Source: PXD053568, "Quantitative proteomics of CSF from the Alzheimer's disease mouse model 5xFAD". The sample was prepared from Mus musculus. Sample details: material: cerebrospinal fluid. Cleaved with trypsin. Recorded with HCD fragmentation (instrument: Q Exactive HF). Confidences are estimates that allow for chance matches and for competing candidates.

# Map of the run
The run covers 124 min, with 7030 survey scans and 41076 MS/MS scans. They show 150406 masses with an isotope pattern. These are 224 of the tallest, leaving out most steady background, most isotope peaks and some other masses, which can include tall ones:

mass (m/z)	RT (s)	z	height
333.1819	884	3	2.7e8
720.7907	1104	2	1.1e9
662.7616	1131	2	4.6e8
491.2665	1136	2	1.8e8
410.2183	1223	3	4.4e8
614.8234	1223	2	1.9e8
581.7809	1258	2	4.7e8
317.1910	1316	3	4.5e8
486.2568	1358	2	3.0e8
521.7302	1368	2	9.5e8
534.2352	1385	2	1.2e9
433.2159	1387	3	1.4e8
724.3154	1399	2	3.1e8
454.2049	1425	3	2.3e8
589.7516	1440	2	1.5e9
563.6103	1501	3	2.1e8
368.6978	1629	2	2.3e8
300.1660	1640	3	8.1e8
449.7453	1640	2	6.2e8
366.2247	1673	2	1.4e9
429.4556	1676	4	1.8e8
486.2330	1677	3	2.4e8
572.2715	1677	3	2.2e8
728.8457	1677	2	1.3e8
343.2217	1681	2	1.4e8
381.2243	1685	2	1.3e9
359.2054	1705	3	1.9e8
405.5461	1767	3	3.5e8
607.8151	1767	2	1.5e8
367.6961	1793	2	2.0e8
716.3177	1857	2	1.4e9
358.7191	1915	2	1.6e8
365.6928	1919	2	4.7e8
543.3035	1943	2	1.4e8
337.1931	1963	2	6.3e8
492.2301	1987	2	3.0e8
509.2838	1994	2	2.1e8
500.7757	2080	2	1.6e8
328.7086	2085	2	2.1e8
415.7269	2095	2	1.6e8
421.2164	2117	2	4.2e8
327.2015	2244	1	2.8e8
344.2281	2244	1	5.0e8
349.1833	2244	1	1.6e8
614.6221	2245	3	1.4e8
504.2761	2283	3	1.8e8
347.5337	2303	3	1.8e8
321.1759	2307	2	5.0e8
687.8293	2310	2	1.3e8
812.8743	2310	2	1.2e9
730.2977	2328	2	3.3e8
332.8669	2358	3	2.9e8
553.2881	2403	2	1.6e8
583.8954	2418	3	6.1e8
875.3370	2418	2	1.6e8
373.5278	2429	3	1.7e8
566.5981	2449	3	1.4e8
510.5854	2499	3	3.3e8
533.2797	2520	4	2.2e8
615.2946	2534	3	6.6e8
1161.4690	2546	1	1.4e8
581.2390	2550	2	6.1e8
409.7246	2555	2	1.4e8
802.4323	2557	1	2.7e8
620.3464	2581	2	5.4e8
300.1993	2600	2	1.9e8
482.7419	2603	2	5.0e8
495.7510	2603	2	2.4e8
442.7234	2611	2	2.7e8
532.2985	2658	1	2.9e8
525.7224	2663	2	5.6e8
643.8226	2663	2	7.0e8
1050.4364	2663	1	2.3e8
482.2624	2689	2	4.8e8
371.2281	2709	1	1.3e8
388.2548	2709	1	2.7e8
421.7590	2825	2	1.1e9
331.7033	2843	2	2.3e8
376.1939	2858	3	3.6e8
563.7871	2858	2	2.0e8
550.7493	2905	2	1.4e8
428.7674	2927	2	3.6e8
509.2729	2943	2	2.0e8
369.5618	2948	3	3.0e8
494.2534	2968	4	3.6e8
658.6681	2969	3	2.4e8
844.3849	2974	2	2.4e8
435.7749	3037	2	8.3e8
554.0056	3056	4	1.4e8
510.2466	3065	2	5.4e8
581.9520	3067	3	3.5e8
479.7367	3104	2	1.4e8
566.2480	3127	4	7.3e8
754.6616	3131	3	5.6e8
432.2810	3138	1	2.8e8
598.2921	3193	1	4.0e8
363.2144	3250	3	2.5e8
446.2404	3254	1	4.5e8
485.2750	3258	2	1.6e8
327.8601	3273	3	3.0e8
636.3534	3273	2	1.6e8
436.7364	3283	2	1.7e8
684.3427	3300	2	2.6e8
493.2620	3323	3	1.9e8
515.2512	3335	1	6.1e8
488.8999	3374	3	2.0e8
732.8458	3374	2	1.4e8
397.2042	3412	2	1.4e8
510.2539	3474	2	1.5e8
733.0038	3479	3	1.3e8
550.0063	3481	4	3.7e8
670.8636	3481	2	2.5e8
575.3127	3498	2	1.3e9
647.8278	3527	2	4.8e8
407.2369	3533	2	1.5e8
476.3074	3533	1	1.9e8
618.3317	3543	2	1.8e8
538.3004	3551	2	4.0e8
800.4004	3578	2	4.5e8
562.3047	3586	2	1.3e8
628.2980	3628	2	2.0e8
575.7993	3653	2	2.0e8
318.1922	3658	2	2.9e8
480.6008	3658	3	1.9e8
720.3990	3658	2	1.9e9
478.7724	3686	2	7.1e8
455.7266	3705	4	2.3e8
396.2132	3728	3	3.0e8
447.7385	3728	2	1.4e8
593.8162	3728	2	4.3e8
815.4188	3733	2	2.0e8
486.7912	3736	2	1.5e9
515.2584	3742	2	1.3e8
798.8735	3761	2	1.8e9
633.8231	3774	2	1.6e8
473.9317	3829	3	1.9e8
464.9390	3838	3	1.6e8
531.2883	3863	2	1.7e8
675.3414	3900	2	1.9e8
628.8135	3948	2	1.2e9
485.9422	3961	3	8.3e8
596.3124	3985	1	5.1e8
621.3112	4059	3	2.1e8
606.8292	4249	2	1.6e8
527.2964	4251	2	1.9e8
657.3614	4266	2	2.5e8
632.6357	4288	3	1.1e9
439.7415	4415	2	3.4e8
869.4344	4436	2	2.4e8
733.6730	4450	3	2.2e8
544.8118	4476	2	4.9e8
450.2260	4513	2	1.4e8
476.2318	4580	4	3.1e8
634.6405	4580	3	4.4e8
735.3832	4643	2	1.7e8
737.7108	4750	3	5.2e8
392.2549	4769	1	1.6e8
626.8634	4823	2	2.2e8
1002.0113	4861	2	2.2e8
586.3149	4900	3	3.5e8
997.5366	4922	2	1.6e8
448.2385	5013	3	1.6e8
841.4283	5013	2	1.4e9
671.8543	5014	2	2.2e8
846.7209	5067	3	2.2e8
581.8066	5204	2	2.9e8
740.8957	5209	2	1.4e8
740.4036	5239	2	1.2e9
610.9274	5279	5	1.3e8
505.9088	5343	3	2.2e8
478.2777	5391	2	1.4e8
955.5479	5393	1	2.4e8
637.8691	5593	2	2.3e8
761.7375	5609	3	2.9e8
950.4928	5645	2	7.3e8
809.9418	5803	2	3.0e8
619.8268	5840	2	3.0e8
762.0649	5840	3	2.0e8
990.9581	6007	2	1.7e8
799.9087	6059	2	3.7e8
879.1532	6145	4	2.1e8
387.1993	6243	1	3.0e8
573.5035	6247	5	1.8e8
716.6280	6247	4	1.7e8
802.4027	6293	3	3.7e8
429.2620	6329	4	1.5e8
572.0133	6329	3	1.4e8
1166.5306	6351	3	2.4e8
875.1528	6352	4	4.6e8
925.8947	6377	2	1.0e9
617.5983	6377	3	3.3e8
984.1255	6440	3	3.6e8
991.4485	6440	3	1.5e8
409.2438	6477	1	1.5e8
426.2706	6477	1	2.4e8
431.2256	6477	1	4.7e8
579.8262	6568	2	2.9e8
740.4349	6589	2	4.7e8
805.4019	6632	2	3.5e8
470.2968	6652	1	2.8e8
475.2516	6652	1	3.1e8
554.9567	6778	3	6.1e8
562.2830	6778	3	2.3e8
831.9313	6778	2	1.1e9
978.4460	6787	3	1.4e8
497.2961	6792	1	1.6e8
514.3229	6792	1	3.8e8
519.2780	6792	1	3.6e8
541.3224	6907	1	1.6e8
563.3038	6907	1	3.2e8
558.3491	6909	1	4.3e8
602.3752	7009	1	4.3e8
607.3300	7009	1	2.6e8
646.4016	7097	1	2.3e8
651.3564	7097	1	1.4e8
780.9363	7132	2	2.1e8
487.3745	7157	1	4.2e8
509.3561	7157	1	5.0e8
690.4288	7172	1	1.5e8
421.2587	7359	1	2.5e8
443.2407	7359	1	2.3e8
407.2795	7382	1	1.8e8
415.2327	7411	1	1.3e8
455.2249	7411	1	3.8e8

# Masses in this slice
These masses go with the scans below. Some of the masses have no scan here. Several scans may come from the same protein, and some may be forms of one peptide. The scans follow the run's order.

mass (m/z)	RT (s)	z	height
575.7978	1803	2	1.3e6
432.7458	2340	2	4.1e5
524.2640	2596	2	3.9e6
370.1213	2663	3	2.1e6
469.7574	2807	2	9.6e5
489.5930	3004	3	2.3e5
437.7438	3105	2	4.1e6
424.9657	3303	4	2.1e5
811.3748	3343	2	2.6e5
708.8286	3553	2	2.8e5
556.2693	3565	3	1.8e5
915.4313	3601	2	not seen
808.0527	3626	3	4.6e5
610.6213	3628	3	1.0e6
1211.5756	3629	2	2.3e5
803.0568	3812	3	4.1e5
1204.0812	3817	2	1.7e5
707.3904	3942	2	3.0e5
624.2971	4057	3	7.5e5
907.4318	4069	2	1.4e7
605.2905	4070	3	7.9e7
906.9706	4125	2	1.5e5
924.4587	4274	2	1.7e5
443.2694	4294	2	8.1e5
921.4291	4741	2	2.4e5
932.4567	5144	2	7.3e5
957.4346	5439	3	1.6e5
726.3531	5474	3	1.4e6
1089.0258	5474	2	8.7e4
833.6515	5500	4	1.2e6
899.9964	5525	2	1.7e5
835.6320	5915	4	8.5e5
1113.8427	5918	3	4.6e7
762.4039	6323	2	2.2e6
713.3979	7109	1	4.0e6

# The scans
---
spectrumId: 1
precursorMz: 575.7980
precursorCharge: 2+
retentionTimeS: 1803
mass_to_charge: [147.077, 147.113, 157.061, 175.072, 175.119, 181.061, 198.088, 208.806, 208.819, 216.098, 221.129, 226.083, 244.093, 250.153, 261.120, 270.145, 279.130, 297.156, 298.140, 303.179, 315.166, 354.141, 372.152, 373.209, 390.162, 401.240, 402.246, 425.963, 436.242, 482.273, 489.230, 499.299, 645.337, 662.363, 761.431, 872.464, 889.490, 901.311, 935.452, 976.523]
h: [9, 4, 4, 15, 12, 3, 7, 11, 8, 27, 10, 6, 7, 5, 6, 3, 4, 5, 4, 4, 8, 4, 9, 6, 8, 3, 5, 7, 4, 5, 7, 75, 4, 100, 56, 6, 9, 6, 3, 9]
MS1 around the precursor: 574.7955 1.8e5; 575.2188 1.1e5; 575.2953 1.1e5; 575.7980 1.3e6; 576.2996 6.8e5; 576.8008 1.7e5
Matched peaks: {"y1+": 175.119, "y2+": 303.179, "y3+": 402.246, "y4+": 499.299, "y5+": 662.363, "y6+": 761.431, "y7+": 889.490, "y8+": 976.523, "b2+": 175.072, "b4+": 390.162, "b5+": 489.230, "y4-NH3+": 482.273, "y5-NH3+": 645.337, "y7-NH3+": 872.464, "b2-H2O+": 157.061, "b3-H2O+": 244.093, "b4-H2O+": 372.152, "a2+": 147.077, "internal SQ-H2O": 198.088, "internal SQ": 216.098, "internal SQV-H2O": 297.156, "internal SQV": 315.166}
Possible identities:
- SSSQVYPVQR, probability 0.99
Protein: Carboxypeptidase N catalytic chain (Cpn1, Q9JJN5)

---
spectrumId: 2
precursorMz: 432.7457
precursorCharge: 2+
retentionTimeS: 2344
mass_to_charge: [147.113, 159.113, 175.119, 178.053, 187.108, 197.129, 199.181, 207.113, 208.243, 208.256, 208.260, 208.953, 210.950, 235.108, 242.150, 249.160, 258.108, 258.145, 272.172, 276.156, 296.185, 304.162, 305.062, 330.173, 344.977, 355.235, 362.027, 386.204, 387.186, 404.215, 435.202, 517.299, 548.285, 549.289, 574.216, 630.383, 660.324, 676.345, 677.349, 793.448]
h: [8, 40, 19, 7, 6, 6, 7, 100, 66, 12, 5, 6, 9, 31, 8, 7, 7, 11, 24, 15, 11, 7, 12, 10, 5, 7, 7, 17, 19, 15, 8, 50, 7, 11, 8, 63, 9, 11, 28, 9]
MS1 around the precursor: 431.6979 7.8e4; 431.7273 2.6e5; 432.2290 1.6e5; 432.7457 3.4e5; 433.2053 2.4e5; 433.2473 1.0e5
Matched peaks: {"y1+": 147.113, "y2+": 276.156, "y3+": 404.215, "y4+": 517.299, "y5+": 630.383, "y6+": 793.448, "b2+": 235.108, "y2-H2O+": 258.145, "y3-H2O+": 386.204, "y3-NH3+": 387.186, "a2+": 207.113, "internal LQ": 242.150, "internal QE": 258.108, "internal ILQ": 355.235}
Possible identities:
- AYILQEK, probability 0.98
Protein: Transmembrane protein 132C (Tmem132c, Q8CEF9) (or a close relative)

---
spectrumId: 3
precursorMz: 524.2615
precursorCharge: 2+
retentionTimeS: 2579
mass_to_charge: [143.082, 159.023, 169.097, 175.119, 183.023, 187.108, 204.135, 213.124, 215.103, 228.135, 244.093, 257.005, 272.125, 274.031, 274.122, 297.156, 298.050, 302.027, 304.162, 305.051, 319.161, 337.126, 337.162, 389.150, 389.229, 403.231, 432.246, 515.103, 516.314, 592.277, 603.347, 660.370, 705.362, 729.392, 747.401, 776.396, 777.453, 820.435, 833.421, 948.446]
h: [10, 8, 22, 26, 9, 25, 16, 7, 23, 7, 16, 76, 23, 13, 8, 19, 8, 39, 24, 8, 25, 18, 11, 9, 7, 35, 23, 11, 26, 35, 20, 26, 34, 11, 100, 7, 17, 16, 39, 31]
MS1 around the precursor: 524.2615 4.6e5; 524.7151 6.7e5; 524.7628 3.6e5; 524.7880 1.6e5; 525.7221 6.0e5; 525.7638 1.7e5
Matched peaks: {"y1+": 204.135, "y2+": 319.161, "y3+": 432.246, "y4+": 592.277, "y5+": 705.362, "y6+": 776.396, "y7+": 833.421, "y8+": 948.446, "b2+": 215.103, "b3+": 272.125, "a2+": 187.108, "internal DGA": 244.093, "internal C(+57.02)LD": 389.150}
Possible identities:
- VDGALC(+57.02)LDK(+57.02), probability 0.75
Protein: Hemopexin (Hpx, Q91X72), if the peptide is right

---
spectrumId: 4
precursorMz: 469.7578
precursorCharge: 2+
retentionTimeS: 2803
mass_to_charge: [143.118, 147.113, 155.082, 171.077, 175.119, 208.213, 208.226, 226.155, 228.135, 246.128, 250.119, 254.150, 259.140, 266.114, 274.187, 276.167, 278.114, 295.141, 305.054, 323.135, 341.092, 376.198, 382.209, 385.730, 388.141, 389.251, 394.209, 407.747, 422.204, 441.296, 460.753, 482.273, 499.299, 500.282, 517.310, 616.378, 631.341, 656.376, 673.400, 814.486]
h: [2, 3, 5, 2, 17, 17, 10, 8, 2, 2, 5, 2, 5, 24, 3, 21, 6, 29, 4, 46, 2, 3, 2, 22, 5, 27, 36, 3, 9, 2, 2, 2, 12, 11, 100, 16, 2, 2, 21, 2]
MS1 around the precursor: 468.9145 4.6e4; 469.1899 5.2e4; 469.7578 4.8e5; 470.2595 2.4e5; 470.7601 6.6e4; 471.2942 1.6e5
Matched peaks: {"y1+": 175.119, "y2+": 276.167, "y3+": 389.251, "y4+": 517.310, "y5+": 616.378, "y6+": 673.400, "y7++": 385.730, "b3+": 266.114, "b4+": 323.135, "b5+": 422.204, "y2-NH3+": 259.140, "y4-H2O+": 499.299, "y4-NH3+": 500.282, "y6-NH3+": 656.376, "a4+": 295.141, "a5+": 394.209, "p-H2O++": 460.753, "internal GP": 155.082, "internal VQ": 228.135, "internal PGV": 254.150, "internal PGVQ": 382.209}
Possible identities:
- (-17.03)-QGPGVQITR, probability 0.99
Protein: VPS10 domain-containing receptor SorCS2 (Sorcs2, Q9EPR5)

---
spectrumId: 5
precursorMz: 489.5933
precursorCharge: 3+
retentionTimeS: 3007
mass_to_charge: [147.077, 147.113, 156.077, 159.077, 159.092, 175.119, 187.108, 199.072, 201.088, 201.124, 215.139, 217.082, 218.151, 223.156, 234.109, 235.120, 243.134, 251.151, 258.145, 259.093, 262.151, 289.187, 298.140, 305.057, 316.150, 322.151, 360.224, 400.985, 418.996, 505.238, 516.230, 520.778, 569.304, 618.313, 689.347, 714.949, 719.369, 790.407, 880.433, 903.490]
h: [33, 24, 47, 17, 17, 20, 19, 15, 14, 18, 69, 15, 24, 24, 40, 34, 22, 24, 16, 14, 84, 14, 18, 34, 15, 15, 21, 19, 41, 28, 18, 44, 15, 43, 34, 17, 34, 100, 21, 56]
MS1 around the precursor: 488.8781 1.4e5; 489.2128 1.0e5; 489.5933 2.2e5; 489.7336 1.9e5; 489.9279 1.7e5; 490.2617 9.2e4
Matched peaks: {"y1+": 175.119, "y2+": 262.151, "y4+": 505.238, "y6+": 719.369, "y7+": 790.407, "y8+": 903.490, "y9++": 520.778, "y10++": 569.304, "b2+": 243.134, "a2+": 215.139, "internal ES-H2O": 199.072, "internal ES": 217.082, "internal HI-CO": 223.156, "internal PH": 235.120, "internal HI": 251.151, "internal SPH": 322.151}
Possible identities:
- LESPHIATLQDSR, probability 0.99
Protein: Transmembrane protein 132C (Tmem132c, Q8CEF9)

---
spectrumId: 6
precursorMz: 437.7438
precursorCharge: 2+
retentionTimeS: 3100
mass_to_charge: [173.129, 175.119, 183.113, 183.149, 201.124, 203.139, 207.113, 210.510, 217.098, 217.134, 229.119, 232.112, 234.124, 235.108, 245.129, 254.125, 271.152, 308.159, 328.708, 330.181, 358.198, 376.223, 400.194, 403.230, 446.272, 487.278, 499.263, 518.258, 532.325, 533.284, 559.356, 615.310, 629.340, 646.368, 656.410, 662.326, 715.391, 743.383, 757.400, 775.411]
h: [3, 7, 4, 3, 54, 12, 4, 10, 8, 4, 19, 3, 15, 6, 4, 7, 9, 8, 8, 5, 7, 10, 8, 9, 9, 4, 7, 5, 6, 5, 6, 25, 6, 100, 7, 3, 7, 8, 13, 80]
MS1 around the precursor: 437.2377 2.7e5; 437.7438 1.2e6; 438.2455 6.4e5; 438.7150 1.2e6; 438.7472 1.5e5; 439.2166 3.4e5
Matched peaks: {"y4+": 376.223, "y5+": 532.325, "y6+": 646.368, "b2+": 229.119, "b4+": 499.263, "y6-NH3+": 629.340, "y7-H2O+": 743.383, "a2+": 201.124, "internal NR": 271.152}
Possible identities:
- LDNRGATK, probability 0.30
Protein: HMG box transcription factor BBX (Bbx, Q8VBW5), if the peptide is right

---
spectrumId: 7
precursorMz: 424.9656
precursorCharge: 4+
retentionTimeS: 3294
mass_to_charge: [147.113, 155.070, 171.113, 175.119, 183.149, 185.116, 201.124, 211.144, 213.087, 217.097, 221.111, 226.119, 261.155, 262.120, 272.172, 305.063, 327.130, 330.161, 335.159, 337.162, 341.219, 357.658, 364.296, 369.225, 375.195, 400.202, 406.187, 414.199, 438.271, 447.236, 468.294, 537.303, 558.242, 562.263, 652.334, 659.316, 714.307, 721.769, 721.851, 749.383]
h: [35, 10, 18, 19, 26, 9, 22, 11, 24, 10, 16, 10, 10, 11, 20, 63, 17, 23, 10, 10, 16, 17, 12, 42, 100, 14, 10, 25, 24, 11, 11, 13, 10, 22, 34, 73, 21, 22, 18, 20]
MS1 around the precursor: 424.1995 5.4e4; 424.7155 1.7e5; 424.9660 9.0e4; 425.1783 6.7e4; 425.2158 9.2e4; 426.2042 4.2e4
Matched peaks: {"y1+": 147.113, "y3+": 447.236, "y4+": 562.263, "y5+": 659.316, "y5++": 330.161, "b7+": 714.307, "b7++": 357.658, "b8++": 414.199, "internal PDN": 327.130, "internal GPNH": 406.187}
Possible identities:
- NGGPNHHLPLPDNWK as its M+1 isotope, probability 0.90
Protein: Carboxypeptidase N catalytic chain (Cpn1, Q9JJN5)

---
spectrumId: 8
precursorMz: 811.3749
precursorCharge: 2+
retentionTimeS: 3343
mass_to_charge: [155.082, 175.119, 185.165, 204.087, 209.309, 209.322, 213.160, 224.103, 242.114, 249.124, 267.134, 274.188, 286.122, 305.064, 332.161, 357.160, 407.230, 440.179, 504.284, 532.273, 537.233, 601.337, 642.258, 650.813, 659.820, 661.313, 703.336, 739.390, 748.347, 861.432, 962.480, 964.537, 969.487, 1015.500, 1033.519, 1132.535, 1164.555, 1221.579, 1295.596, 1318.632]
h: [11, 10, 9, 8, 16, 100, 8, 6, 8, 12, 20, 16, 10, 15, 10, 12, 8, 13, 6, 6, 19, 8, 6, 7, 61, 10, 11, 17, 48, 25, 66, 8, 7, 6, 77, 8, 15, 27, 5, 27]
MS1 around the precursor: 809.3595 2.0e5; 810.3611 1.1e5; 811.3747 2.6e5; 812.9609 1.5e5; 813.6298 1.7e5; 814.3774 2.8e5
Matched peaks: {"y1+": 175.119, "y2+": 274.188, "y4+": 532.273, "y5+": 661.313, "y6+": 748.347, "y7+": 861.432, "y8+": 962.480, "y9+": 1033.519, "y10+": 1164.555, "y11+": 1221.579, "y12+": 1318.632, "y12++": 659.820, "y13++": 703.336, "y9-H2O+": 1015.500, "y12-H2O++": 650.813, "b5-H2O+": 440.179, "b7-H2O+": 642.258, "internal PG": 155.082, "internal SPG-H2O": 224.103, "internal SPG": 242.114, "internal PGM": 286.122, "internal PGMA": 357.160}
Possible identities:
- ESSPGMATLSEEEVR, probability 0.99
Protein: Calcitonin (Calca, P70160)

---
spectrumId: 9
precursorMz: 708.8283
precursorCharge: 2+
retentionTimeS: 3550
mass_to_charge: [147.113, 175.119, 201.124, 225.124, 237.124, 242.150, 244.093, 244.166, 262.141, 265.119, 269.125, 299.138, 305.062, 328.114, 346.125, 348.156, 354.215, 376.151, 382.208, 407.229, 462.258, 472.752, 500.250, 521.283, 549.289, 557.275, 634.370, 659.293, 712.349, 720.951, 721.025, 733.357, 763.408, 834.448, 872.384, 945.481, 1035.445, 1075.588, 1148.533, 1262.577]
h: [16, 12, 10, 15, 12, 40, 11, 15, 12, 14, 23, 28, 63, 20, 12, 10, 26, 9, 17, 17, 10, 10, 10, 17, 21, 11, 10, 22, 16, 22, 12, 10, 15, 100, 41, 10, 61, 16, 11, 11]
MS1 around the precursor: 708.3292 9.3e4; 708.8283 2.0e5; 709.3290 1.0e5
Matched peaks: {"y1+": 147.113, "y2+": 262.141, "y4+": 462.258, "y5+": 549.289, "y6+": 712.349, "y7+": 872.384, "y8+": 1035.445, "y9+": 1148.533, "y10+": 1262.577, "b3+": 269.125, "b4+": 382.208, "a4+": 354.215}
Possible identities:
- GPNLYC(+57.02)YSSIDK, probability 0.99
Protein: Hemopexin (Hpx, Q91X72)

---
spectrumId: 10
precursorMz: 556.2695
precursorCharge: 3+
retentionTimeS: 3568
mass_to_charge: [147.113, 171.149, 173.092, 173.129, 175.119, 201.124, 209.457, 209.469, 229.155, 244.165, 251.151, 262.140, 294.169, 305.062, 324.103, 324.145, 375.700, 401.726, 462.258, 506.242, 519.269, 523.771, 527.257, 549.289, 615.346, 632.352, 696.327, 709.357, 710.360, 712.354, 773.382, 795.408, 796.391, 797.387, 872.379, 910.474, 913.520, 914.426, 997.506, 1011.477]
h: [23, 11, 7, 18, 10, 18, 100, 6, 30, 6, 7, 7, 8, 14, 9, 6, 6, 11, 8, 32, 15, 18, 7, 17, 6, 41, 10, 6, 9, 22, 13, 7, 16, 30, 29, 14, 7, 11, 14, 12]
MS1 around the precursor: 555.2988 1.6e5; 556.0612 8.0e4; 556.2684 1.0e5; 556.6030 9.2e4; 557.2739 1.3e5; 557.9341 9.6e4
Relative to scan 9, this peptide measures about 250.14 Da heavier. Shared peaks include scan 9's y1+, y2+, y4+, y5+, y6+ and y7+. Moved by the same mass: scan 9's b3+ to 519.269 (b5+ here), b4+ to 632.352 (b6+ here).
Matched peaks: {"y1+": 147.113, "y2+": 262.140, "y4+": 462.258, "y5+": 549.289, "y6+": 712.354, "y7+": 872.379, "b2+": 251.151, "b5+": 519.269, "b6+": 632.352, "b7+": 795.408}
Possible identities:
- IHGPNLYC(+57.02)YSSIDK, probability 0.99
Protein: Hemopexin (Hpx, Q91X72)

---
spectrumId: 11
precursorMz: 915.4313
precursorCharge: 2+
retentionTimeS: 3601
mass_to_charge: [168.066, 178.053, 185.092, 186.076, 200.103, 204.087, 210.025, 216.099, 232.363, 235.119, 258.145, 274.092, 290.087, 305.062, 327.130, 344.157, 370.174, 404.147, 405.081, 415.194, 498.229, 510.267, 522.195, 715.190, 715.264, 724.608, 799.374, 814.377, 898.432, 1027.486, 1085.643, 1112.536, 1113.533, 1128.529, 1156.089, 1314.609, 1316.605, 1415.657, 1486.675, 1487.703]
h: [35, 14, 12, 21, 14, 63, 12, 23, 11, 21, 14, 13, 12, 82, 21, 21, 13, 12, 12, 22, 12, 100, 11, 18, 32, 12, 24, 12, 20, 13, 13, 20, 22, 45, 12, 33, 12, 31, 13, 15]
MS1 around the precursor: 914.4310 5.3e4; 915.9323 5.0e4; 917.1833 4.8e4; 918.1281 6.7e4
Matched peaks: {"y4+": 510.267, "y6+": 799.374, "y7+": 898.432, "y8+": 1027.486, "y9+": 1128.529, "y10+": 1314.609, "y11+": 1415.657, "b3+": 216.099, "b4+": 344.157, "b5+": 415.194, "y2-H2O+": 258.145, "b4-NH3+": 327.130, "b6-H2O+": 498.229, "internal AQ": 200.103, "internal PH": 235.119}
Possible identities:
- SGAQATWTEVSW(+15.99)PHEK, probability 0.75
Protein: Hemopexin (Hpx, Q91X72), if the peptide is right

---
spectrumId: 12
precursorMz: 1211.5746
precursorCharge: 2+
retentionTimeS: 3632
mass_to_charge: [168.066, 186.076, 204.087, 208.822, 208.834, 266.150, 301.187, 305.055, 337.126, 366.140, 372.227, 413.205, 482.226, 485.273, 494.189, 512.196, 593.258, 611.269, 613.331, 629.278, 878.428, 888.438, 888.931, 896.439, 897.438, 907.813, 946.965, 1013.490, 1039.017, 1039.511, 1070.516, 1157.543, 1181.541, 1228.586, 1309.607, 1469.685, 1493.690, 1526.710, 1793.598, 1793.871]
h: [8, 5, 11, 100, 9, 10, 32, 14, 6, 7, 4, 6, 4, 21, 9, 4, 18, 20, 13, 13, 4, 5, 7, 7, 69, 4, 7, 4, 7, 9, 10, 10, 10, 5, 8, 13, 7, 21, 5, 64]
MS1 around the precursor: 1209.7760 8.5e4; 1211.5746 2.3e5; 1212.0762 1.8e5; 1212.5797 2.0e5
Matched peaks: {"y3+": 301.187, "y4+": 372.227, "y5+": 485.273, "y7+": 613.331, "y11+": 1013.490, "y12+": 1070.516, "y13+": 1157.543, "y14+": 1228.586, "y17+": 1469.685, "y18+": 1526.710, "y21+": 1793.871, "y21++": 897.438, "y22++": 946.965, "y24++": 1039.017, "b6+": 629.278, "b9+": 896.439, "y21-H2O++": 888.438, "y21-NH3++": 888.931, "b5-H2O+": 512.196, "b6-H2O+": 611.269, "b9-H2O+": 878.428, "internal EPSV": 413.205, "y24++ 13C": 1039.511}
Possible identities:
- ESEPSVPGLGPGSASGPSTDGAP(+15.99)APGK, probability 0.90
Protein: VPS10 domain-containing receptor SorCS2 (Sorcs2, Q9EPR5)

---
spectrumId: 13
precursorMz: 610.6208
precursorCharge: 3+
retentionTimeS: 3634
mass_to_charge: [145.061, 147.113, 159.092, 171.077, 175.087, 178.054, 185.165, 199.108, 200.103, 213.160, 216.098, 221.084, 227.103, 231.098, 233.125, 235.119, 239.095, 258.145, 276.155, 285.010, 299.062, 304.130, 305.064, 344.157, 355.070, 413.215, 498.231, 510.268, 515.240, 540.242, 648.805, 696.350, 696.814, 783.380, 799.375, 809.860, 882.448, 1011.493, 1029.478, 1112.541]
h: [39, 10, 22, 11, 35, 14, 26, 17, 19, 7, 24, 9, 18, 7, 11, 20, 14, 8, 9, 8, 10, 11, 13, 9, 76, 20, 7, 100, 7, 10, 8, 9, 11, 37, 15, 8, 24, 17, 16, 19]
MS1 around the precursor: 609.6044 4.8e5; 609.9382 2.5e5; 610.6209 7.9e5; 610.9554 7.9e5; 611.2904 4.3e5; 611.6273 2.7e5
Matched peaks: {"y1+": 147.113, "y2+": 276.155, "y3+": 413.215, "y4+": 510.268, "y5+": 696.350, "y6+": 783.380, "y7+": 882.448, "y8+": 1011.493, "y9+": 1112.541, "b2+": 145.061, "b3+": 216.098, "b4+": 344.157, "y2-H2O+": 258.145, "y10-H2O++": 648.805, "y13-NH3++": 799.375, "b6-H2O+": 498.231, "internal AQ": 200.103, "internal TE": 231.098, "internal PH": 235.119, "internal TW(+15.99)": 304.130, "immonium W": 159.092}
Possible identities:
- SGAQATW(+15.99)TEVSWPHEK, probability 0.75
Protein: Hemopexin (Hpx, Q91X72), if the peptide is right

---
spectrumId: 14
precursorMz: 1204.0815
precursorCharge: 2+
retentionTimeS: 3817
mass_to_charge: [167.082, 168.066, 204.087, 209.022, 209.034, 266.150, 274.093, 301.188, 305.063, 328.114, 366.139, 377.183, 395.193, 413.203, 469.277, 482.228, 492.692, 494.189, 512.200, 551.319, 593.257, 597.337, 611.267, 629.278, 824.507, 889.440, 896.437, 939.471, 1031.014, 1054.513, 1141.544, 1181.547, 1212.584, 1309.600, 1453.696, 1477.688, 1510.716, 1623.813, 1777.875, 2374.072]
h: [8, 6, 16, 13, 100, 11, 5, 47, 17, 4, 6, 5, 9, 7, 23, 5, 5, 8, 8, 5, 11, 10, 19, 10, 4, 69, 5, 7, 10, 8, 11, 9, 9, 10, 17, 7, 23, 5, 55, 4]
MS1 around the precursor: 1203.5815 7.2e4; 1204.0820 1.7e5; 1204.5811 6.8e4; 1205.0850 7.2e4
Matched peaks: {"y3+": 301.188, "y5+": 469.277, "y7+": 597.337, "y12+": 1054.513, "y13+": 1141.544, "y14+": 1212.584, "y17+": 1453.696, "y18+": 1510.716, "y19+": 1623.813, "y21+": 1777.875, "y21++": 889.440, "y24++": 1031.014, "b6+": 629.278, "b9+": 896.437, "b3-H2O+": 328.114, "b5-H2O+": 512.200, "b6-H2O+": 611.267, "internal PAP": 266.150, "internal EPSV": 413.203, "internal PSVPGL": 551.319}
Possible identities:
- ESEPSVPGLGPGSASGPSTDGAPAPGK as its M+1 isotope, probability 0.90
Protein: VPS10 domain-containing receptor SorCS2 (Sorcs2, Q9EPR5)

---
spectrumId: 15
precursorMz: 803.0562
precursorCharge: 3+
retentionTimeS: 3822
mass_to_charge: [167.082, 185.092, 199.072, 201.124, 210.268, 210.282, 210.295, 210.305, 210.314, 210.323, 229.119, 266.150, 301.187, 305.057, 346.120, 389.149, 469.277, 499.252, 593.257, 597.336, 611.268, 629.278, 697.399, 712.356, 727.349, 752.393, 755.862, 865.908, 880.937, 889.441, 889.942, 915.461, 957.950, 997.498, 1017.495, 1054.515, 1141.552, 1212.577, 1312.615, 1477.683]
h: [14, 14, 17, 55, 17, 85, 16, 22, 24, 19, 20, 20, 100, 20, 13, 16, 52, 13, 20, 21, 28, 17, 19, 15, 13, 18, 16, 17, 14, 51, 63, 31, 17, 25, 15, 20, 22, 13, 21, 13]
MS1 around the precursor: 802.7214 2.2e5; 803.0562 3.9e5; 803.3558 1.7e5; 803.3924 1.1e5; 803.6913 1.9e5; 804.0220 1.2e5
Matched peaks: {"y3+": 301.187, "y5+": 469.277, "y7+": 597.336, "y8+": 712.356, "y11+": 997.498, "y11++": 499.252, "y12+": 1054.515, "y13+": 1141.552, "y14+": 1212.577, "y17++": 727.349, "y18++": 755.862, "y21++": 889.441, "b6+": 629.278, "b2-H2O+": 199.072, "b6-H2O+": 611.268, "internal PS-H2O": 167.082, "internal PS": 185.092, "internal PAP": 266.150, "y21++ 13C": 889.942}
Possible identities:
- ESEPSVPGLGPGSASGPSTDGAPAPGK as its M+1 isotope, probability 0.90
Protein: VPS10 domain-containing receptor SorCS2 (Sorcs2, Q9EPR5)

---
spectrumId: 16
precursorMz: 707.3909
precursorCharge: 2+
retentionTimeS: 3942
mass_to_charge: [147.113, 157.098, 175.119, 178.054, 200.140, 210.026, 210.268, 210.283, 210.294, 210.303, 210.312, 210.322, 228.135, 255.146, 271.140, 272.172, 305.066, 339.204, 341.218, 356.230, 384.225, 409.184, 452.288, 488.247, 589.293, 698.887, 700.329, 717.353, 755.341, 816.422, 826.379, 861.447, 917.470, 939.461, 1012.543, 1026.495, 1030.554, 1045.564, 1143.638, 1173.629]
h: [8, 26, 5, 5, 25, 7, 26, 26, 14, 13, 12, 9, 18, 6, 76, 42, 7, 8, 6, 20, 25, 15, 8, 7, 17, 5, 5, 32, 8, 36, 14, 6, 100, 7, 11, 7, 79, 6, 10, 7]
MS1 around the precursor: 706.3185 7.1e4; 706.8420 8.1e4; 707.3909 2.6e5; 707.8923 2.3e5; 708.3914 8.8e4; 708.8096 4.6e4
Matched peaks: {"y1+": 175.119, "y2+": 272.172, "y4+": 488.247, "y5+": 589.293, "y6+": 717.353, "y7+": 816.422, "y8+": 917.470, "y9+": 1030.554, "y10+": 1143.638, "b2+": 157.098, "b3+": 271.140, "b4+": 384.225, "y2-NH3+": 255.146, "y6-NH3+": 700.329, "y9-H2O+": 1012.543, "a4+": 356.230, "internal NI-CO": 200.140, "internal NI": 228.135, "internal NIL": 341.218}
Possible identities:
- GVNILTVQTSEPR, probability 0.99
Protein: Transmembrane protein 132C (Tmem132c, Q8CEF9)

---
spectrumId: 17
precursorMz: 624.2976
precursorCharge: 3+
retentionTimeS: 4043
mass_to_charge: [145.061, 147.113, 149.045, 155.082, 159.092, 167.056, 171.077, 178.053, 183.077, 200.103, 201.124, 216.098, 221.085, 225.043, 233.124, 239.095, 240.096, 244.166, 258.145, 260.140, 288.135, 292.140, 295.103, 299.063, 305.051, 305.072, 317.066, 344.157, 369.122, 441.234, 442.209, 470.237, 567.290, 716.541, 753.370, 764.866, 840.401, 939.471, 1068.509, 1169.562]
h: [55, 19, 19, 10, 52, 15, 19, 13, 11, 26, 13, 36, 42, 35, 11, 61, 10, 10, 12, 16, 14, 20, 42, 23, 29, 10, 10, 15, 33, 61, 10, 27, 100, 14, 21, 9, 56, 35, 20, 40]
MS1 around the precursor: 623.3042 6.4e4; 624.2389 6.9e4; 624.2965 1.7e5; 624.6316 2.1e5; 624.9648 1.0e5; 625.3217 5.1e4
Matched peaks: {"y1+": 147.113, "y3+": 470.237, "y4+": 567.290, "y5+": 753.370, "y6+": 840.401, "y7+": 939.471, "y8+": 1068.509, "y9+": 1169.562, "b2+": 145.061, "b3+": 216.098, "b4+": 344.157, "y2-H2O+": 258.145, "internal AQ": 200.103, "internal TW-CO": 260.140, "internal TW": 288.135, "internal PH(+57.02)": 292.140, "immonium W": 159.092}
Possible identities:
- SGAQATWTEVSWPH(+57.02)EK, probability 0.70
Protein: Hemopexin (Hpx, Q91X72), if the peptide is right

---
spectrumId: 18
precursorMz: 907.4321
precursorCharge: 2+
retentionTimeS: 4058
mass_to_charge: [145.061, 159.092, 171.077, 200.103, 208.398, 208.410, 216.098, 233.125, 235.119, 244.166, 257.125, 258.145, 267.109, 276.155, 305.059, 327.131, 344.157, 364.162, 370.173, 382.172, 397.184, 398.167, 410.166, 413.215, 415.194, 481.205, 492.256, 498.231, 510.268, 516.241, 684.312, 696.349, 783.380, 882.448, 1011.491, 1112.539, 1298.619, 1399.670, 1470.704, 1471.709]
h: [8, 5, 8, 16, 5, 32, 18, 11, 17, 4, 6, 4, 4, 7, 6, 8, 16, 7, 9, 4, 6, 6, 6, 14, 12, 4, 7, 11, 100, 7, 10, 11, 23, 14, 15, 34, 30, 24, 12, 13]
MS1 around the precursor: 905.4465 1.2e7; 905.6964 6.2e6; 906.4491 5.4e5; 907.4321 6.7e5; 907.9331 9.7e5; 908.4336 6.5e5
Matched peaks: {"y2+": 276.155, "y3+": 413.215, "y4+": 510.268, "y5+": 696.349, "y6+": 783.380, "y7+": 882.448, "y8+": 1011.491, "y9+": 1112.539, "y10+": 1298.619, "y11+": 1399.670, "y12+": 1470.704, "b2+": 145.061, "b3+": 216.098, "b4+": 344.157, "b5+": 415.194, "b6+": 516.241, "y2-H2O+": 258.145, "y4-H2O+": 492.256, "b4-NH3+": 327.131, "b5-H2O+": 397.184, "b5-NH3+": 398.167, "b6-H2O+": 498.231, "b7-H2O+": 684.312, "internal AQ": 200.103, "internal PH": 235.119, "internal GAQ": 257.125, "internal HE": 267.109, "internal PHE": 364.162, "immonium W": 159.092, "y12+ 13C": 1471.709}
Possible identities:
- SGAQATWTEVSWPHEK, probability 0.99
Protein: Hemopexin (Hpx, Q91X72)

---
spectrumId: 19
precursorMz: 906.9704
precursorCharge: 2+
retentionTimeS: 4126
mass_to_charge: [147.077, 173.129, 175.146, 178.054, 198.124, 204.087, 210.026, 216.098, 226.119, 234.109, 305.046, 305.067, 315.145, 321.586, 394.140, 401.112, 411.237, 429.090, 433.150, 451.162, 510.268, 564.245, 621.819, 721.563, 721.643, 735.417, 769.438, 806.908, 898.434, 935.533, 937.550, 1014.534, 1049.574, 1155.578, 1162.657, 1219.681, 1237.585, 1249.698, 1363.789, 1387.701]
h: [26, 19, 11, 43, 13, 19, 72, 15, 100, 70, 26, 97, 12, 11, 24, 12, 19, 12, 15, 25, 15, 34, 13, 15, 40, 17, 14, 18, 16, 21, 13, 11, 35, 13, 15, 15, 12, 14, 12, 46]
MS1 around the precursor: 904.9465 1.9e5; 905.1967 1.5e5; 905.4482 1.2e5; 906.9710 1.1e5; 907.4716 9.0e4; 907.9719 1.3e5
Matched peaks: {"y1+": 147.077, "y2+": 234.109, "y3+": 394.140, "y4+": 451.162, "y5+": 564.245, "y12+": 1387.701, "y14++": 806.908, "b8+": 935.533, "b9+": 1049.574, "b11+": 1249.698, "y2-H2O+": 216.098, "y4-H2O+": 433.150, "a2+": 173.129, "internal PQK(+57.02)": 411.237, "internal PQPQK(+57.02)V": 735.417}
Possible identities:
- SLPQPQK(+57.02)VNSILGC(+57.02)SQ, probability 0.70
Protein: Hemopexin (Hpx, Q91X72), if the peptide is right

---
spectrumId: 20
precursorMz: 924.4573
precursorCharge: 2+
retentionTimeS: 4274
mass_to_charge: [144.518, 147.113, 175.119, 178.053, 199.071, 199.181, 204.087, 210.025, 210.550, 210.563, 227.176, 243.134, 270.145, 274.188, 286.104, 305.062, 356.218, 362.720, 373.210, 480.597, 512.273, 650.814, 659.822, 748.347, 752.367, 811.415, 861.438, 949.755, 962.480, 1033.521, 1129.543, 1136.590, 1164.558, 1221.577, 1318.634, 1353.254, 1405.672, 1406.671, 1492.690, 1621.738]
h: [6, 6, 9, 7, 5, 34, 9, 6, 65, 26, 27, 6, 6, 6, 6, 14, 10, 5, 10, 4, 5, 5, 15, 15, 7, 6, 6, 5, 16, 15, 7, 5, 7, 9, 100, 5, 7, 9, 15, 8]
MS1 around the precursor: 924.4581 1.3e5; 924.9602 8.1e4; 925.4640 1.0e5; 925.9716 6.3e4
Against scan 8, this peptide measures about 226.16 Da heavier. The peaks in common include scan 8's y6+, y7+, y8+, y9+, y10+, y11+, y12+ and y12++.
Matched peaks: {"y1+": 175.119, "y2+": 274.188, "y6+": 748.347, "y7+": 861.438, "y8+": 962.480, "y9+": 1033.521, "y10+": 1164.558, "y11+": 1221.577, "y12+": 1318.634, "y12++": 659.822, "y13+": 1405.672, "y14+": 1492.690, "y15+": 1621.738, "b2+": 227.176, "b3+": 356.218, "y12-H2O++": 650.814, "b5-H2O+": 512.273, "a2+": 199.181, "internal LE": 243.134, "internal ATLS": 373.210, "y13+ 13C": 1406.671}
Possible identities:
- ILESSPGMATLSEEEVR, probability 0.99
Protein: Calcitonin (Calca, P70160)

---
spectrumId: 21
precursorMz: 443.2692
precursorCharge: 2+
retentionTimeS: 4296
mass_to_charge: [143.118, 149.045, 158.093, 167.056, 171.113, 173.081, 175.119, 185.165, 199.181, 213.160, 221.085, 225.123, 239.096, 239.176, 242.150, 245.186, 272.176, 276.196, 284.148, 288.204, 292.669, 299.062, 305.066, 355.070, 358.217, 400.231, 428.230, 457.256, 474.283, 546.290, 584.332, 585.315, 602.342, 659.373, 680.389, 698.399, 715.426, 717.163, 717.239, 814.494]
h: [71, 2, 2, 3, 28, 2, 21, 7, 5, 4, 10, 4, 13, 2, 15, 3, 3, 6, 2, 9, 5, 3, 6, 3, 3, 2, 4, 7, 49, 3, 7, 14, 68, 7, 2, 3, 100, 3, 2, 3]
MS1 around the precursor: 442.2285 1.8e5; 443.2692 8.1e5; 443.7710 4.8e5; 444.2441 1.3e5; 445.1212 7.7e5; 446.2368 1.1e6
Matched peaks: {"y1+": 175.119, "y2+": 288.204, "y3+": 474.283, "y4+": 602.342, "y5+": 715.426, "y5++": 358.217, "y6+": 814.494, "b2+": 171.113, "y1-NH3+": 158.093, "y3-NH3+": 457.256, "y4-H2O+": 584.332, "y4-NH3+": 585.315, "y5-NH3+": 698.399, "a2+": 143.118, "internal VI-CO": 185.165, "internal VI": 213.160, "internal IQ": 242.150, "internal IQW": 428.230}
Possible identities:
- AVIQWIR, probability 0.98
Protein: Carboxypeptidase N catalytic chain (Cpn1, Q9JJN5) (or a close relative)

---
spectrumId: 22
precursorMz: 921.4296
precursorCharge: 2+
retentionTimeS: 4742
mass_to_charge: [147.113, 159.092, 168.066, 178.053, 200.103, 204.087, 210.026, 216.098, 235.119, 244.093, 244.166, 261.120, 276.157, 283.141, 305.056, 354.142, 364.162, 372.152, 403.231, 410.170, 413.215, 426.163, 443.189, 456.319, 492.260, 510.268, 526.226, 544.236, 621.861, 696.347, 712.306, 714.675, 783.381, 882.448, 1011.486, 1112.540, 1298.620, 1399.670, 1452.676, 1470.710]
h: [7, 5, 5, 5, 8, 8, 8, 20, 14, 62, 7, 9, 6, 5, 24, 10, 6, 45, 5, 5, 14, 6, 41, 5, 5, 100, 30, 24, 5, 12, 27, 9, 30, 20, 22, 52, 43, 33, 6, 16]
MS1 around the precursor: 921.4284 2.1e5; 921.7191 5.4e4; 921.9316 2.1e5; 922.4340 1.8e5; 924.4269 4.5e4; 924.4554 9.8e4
Against scan 18, the neutral mass is about 28.00 Da heavier. The peaks in common include that scan's y5+, y6+, y7+, y8+, y9+, y10+, y11+ and y12+. Shifted by that mass: that scan's b3+ to 244.093, b4+ to 372.152, b5+ to 443.189, b6+ to 544.236.
Matched peaks: {"y1+": 147.113, "y2+": 276.157, "y3+": 413.215, "y4+": 510.268, "y5+": 696.347, "y6+": 783.381, "y7+": 882.448, "y8+": 1011.486, "y9+": 1112.540, "y10+": 1298.620, "y11+": 1399.670, "y12+": 1470.710, "b3+": 244.093, "b4+": 372.152, "b5+": 443.189, "b6+": 544.236, "y4-H2O+": 492.260, "b4-H2O+": 354.142, "b5-NH3+": 426.163, "b6-H2O+": 526.226, "b7-H2O+": 712.306, "a3+": 216.098, "internal AQ": 200.103, "internal PH": 235.119, "internal PHE": 364.162, "immonium W": 159.092}
Possible identities:
- (+27.99)-SGAQATWTEVSWPHEK, probability 0.85
Protein: Hemopexin (Hpx, Q91X72)

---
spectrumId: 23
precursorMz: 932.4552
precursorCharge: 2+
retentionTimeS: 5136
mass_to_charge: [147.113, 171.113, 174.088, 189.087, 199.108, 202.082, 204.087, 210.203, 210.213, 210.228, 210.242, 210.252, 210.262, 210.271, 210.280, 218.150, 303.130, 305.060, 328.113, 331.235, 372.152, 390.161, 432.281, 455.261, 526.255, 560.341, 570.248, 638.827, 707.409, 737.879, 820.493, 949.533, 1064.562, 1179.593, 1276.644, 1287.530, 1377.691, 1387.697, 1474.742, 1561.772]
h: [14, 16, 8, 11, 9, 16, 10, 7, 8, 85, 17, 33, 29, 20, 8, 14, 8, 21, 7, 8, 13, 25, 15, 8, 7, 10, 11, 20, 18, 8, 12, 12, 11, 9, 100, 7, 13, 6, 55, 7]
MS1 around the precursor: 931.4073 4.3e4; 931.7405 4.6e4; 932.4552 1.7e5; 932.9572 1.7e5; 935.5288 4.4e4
Matched peaks: {"y1+": 147.113, "y2+": 218.150, "y3+": 331.235, "y4+": 432.281, "y5+": 560.341, "y6+": 707.409, "y7+": 820.493, "y8+": 949.533, "y9+": 1064.562, "y10+": 1179.593, "y11+": 1276.644, "y11++": 638.827, "y12+": 1377.691, "y13+": 1474.742, "y13++": 737.879, "y14+": 1561.772, "b2+": 189.087, "b3+": 303.130, "b4+": 390.161, "b4-H2O+": 372.152, "b6-H2O+": 570.248, "b12-NH3+": 1287.530, "internal PT-CO": 171.113, "internal SN-CO": 174.088, "internal PT": 199.108, "internal SN": 202.082, "internal PDD": 328.113}
Possible identities:
- TSNSPTPDDELFQTLAK, probability 0.99
Protein: Carboxypeptidase N catalytic chain (Cpn1, Q9JJN5)

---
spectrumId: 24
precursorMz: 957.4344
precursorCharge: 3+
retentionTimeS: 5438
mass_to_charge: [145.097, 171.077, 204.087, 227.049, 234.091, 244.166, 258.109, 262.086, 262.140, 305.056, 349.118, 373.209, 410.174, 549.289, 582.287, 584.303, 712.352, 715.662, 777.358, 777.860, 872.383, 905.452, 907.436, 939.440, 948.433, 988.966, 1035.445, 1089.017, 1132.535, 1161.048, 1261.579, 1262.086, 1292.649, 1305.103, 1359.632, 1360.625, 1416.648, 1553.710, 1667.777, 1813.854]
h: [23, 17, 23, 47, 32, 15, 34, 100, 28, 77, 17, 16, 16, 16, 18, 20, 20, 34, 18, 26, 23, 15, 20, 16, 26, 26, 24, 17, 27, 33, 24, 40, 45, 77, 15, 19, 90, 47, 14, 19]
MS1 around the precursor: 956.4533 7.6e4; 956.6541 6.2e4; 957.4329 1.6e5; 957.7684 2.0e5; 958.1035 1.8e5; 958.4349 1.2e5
Compared with scan 10, this peptide measures about 1203.49 Da heavier. Shared peaks include that scan's y2+, y5+, y6+ and y7+.
Matched peaks: {"y2+": 262.140, "y5+": 549.289, "y6+": 712.352, "y7+": 872.383, "y8+": 1035.445, "y11+": 1359.632, "y12+": 1416.648, "y13+": 1553.710, "y13++": 777.358, "y15+": 1813.854, "y15++": 907.436, "y16++": 988.966, "y18++": 1089.017, "y19++": 1132.535, "y20++": 1161.048, "y22++": 1261.579, "y23++": 1305.103, "b2+": 262.086, "b3+": 349.118, "a2+": 234.091, "y13++ 13C": 777.860, "y22++ 13C": 1262.086, "y11+ 13C": 1360.625}
Possible identities:
- TC(+57.02)SSNGSSLYFIHGPNLYC(+57.02)YSSIDK, probability 0.99
Protein: Hemopexin (Hpx, Q91X72)

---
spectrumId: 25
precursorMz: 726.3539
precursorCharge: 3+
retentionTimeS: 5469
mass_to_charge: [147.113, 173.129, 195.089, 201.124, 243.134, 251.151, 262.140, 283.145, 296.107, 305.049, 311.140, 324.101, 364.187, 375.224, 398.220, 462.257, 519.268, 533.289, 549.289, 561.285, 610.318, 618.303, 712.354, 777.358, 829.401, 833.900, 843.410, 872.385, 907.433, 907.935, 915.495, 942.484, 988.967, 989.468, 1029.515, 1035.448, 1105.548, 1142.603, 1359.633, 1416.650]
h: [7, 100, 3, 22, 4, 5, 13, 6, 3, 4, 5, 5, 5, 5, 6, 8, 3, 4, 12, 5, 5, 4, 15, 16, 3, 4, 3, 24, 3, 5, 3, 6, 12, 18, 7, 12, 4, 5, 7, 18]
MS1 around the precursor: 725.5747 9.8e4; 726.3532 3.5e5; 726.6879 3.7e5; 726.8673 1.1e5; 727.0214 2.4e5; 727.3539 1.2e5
Against scan 10, the neutral mass is about 510.25 Da heavier. The peaks in common include scan 10's y1+, y2+, y4+, y5+, y6+ and y7+. Shifted by that mass: that scan's b5+ to 1029.515 (b9+ here), b6+ to 1142.603 (b10+ here).
Matched peaks: {"y1+": 147.113, "y2+": 262.140, "y3+": 375.224, "y4+": 462.257, "y5+": 549.289, "y6+": 712.354, "y7+": 872.385, "y8+": 1035.448, "y11+": 1359.633, "y12+": 1416.650, "y13++": 777.358, "y14++": 833.900, "y15++": 907.433, "y16++": 988.967, "b2+": 201.124, "b3+": 364.187, "b9+": 1029.515, "b10+": 1142.603, "a2+": 173.129, "internal HG": 195.089, "internal IH": 251.151, "internal YF-CO": 283.145, "internal YC(+57.02)-CO": 296.107, "internal YF": 311.140, "internal YC(+57.02)": 324.101, "internal FIH": 398.220, "internal YFIH": 561.285, "y15++ 13C": 907.935, "y16++ 13C": 989.468}
Possible identities:
- SLYFIHGPNLYC(+57.02)YSSIDK, probability 0.99
Protein: Hemopexin (Hpx, Q91X72)

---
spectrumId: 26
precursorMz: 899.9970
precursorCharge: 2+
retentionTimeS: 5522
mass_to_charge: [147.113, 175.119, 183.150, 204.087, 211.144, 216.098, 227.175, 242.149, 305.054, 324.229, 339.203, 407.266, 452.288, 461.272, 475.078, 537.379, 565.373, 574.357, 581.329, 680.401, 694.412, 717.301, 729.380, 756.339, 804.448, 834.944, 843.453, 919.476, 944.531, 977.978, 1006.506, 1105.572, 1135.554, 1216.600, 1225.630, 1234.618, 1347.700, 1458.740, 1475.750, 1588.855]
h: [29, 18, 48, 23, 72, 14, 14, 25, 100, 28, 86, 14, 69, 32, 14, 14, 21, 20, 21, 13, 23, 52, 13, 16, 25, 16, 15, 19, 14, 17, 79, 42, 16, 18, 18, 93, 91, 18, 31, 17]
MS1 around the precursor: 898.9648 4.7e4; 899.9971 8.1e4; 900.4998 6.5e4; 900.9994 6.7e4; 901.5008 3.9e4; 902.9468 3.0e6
Matched peaks: {"y1+": 147.113, "y4+": 461.272, "y5+": 574.357, "y7+": 804.448, "y8+": 919.476, "y9+": 1006.506, "y10+": 1105.572, "y11+": 1234.618, "y12+": 1347.700, "y13+": 1475.750, "y14+": 1588.855, "y15++": 843.453, "b2+": 211.144, "b3+": 324.229, "b4+": 452.288, "b5+": 565.373, "b6+": 694.412, "b11+": 1225.630, "y11-H2O+": 1216.600, "y13-NH3+": 1458.740, "y13-H2O++": 729.380, "y15-NH3++": 834.944, "a2+": 183.150, "a5+": 537.379, "internal SQ": 216.098, "internal LQ": 242.149, "internal PLQ": 339.203, "internal PLQIE": 581.329, "internal PLQIEV": 680.401}
Possible identities:
- LPLQIEVSDTELSQVK, probability 0.99
Protein: Transmembrane protein 132C (Tmem132c, Q8CEF9)

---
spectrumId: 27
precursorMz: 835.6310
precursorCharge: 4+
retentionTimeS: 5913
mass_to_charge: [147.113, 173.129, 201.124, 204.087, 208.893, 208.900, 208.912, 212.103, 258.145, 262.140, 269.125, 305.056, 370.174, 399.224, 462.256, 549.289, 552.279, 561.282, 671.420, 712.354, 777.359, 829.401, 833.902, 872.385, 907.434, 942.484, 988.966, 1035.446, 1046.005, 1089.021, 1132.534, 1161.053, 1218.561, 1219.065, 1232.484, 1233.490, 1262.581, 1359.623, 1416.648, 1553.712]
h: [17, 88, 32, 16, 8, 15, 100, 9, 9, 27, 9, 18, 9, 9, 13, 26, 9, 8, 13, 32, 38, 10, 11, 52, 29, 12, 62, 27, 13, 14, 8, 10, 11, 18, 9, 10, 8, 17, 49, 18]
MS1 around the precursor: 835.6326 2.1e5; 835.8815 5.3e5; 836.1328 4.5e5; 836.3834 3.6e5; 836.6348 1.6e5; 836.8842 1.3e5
Relative to scan 24, this peptide measures about 469.21 Da heavier. The peaks in common include that scan's y12+, y13+, y13++, y15++, y16++, y18++, y19++ and y20++.
Matched peaks: {"y1+": 147.113, "y2+": 262.140, "y4+": 462.256, "y5+": 549.289, "y6+": 712.354, "y7+": 872.385, "y8+": 1035.446, "y10+": 1262.581, "y11+": 1359.623, "y12+": 1416.648, "y13+": 1553.712, "y13++": 777.359, "y14++": 833.902, "y15++": 907.434, "y16++": 988.966, "y18++": 1089.021, "y19++": 1132.534, "y20++": 1161.053, "y21++": 1218.561, "b2+": 201.124, "b3+": 258.145, "b6-H2O+": 552.279, "b13-H2O+": 1232.484, "a2+": 173.129, "internal PN": 212.103, "internal GPN": 269.125, "internal GPNT": 370.174, "internal YFIH": 561.282, "y21++ 13C": 1219.065, "b13-H2O+ 13C": 1233.490}
Possible identities:
- SLGPNTC(+57.02)SSN(+0.98)GSSLYFIHGPNLYC(+57.02)YSSIDK, probability 0.90
Protein: Hemopexin (Hpx, Q91X72)

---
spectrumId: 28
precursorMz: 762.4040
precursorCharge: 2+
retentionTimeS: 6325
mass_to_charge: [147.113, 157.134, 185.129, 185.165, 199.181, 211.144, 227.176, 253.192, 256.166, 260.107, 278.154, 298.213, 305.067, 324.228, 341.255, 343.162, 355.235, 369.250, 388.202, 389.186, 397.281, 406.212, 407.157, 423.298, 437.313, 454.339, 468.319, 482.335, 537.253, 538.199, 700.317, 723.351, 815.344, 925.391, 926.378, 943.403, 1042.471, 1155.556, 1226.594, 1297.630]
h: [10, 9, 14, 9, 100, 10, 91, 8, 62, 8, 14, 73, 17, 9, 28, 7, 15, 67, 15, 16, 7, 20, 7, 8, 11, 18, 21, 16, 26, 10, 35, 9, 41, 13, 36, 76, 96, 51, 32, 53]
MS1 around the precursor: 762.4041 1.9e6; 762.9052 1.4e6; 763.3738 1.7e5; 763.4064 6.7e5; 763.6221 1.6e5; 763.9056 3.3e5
Matched peaks: {"y1+": 147.113, "y2+": 278.154, "y3+": 406.212, "y4+": 537.253, "y5+": 700.317, "y6+": 815.344, "y7+": 943.403, "y8+": 1042.471, "y9+": 1155.556, "y10+": 1226.594, "y11+": 1297.630, "b2+": 227.176, "b3+": 298.213, "b4+": 369.250, "b5+": 482.335, "y3-H2O+": 388.202, "y3-NH3+": 389.186, "y7-H2O+": 925.391, "y7-NH3+": 926.378, "a2+": 199.181, "a4+": 341.255, "a5+": 454.339, "internal LA-CO": 157.134, "internal LA": 185.129, "internal LAA": 256.166, "internal MQ": 260.107, "internal VQD": 343.162, "internal AALV": 355.235, "internal QDY": 407.157, "internal QDYM": 538.199}
Possible identities:
- LLAALVQDYMQMK, probability 0.99
Protein: Calcitonin (Calca, P70160)

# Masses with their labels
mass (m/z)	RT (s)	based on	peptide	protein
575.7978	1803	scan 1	SSSQVYPVQR	Cpn1
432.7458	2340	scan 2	AYILQEK	Tmem132c (or a close relative)
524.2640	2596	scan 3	VDGALC(+57.02)LDK(+57.02) (uncertain)	Hpx, if the peptide is right
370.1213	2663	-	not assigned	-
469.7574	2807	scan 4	(-17.03)-QGPGVQITR	Sorcs2
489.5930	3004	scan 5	LESPHIATLQDSR	Tmem132c
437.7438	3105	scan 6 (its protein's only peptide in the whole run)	LDNRGATK (only a guess)	Bbx, if the peptide is right (rests on one peptide)
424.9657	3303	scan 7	NGGPNHHLPLPDNWK as its M+1 isotope	Cpn1
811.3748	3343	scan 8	ESSPGMATLSEEEVR	Calca
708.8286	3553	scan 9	GPNLYC(+57.02)YSSIDK	Hpx
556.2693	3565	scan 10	IHGPNLYC(+57.02)YSSIDK	Hpx
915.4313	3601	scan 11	SGAQATWTEVSW(+15.99)PHEK (uncertain)	Hpx, if the peptide is right
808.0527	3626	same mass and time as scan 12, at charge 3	ESEPSVPGLGPGSASGPSTDGAP(+15.99)APGK	Sorcs2
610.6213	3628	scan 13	SGAQATW(+15.99)TEVSWPHEK (uncertain)	Hpx, if the peptide is right
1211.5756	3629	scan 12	ESEPSVPGLGPGSASGPSTDGAP(+15.99)APGK	Sorcs2
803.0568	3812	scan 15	ESEPSVPGLGPGSASGPSTDGAPAPGK as its M+1 isotope	Sorcs2
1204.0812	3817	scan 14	ESEPSVPGLGPGSASGPSTDGAPAPGK as its M+1 isotope	Sorcs2
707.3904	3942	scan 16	GVNILTVQTSEPR	Tmem132c
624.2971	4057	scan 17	SGAQATWTEVSWPH(+57.02)EK (uncertain)	Hpx, if the peptide is right
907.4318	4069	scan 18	SGAQATWTEVSWPHEK	Hpx
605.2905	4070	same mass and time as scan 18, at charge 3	SGAQATWTEVSWPHEK	Hpx
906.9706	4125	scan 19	SLPQPQK(+57.02)VNSILGC(+57.02)SQ (uncertain)	Hpx, if the peptide is right
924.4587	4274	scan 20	ILESSPGMATLSEEEVR	Calca
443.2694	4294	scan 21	AVIQWIR	Cpn1 (or a close relative)
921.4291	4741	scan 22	(+27.99)-SGAQATWTEVSWPHEK	Hpx
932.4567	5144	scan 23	TSNSPTPDDELFQTLAK	Cpn1
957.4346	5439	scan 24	TC(+57.02)SSNGSSLYFIHGPNLYC(+57.02)YSSIDK	Hpx
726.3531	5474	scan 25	SLYFIHGPNLYC(+57.02)YSSIDK	Hpx
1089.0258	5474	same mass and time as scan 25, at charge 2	SLYFIHGPNLYC(+57.02)YSSIDK	Hpx
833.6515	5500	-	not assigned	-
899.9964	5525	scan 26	LPLQIEVSDTELSQVK	Tmem132c
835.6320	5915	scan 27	SLGPNTC(+57.02)SSN(+0.98)GSSLYFIHGPNLYC(+57.02)YSSIDK	Hpx
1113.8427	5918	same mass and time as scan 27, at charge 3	SLGPNTC(+57.02)SSN(+0.98)GSSLYFIHGPNLYC(+57.02)YSSIDK	Hpx
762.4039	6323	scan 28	LLAALVQDYMQMK	Calca
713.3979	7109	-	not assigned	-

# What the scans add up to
- Scans 1, 7, 21 and 23: 4 peptides of Carboxypeptidase N catalytic chain (Cpn1, Q9JJN5). These scans cover residues 176-190, 199-205, 240-256 and 418-427 of its 457 residues. 1 of the peptides could also come from a close relative.
- Scans 2, 5, 16 and 26: 4 peptides of Transmembrane protein 132C (Tmem132c, Q8CEF9). These scans cover residues 132-138, 329-341, 524-539 and 616-628 of its 1099 residues. 1 of the peptides could also come from a close relative.
- Scans 4, 12, 14 and 15: 2 peptides of VPS10 domain-containing receptor SorCS2 (Sorcs2, Q9EPR5). These scans cover residues 59-67 and 86-112 of its 1159 residues.
- Scans 8, 20 and 28: 3 peptides of Calcitonin (Calca, P70160). These scans cover residues 31-60 of its 136 residues.
- Scans 9, 10, 18, 22, 24, 25 and 27: 6 peptides of Hemopexin (Hpx, Q91X72). These scans cover residues 385-400 and 410-439 of its 460 residues. Scans 3, 11, 13, 17 and 19 may belong here too.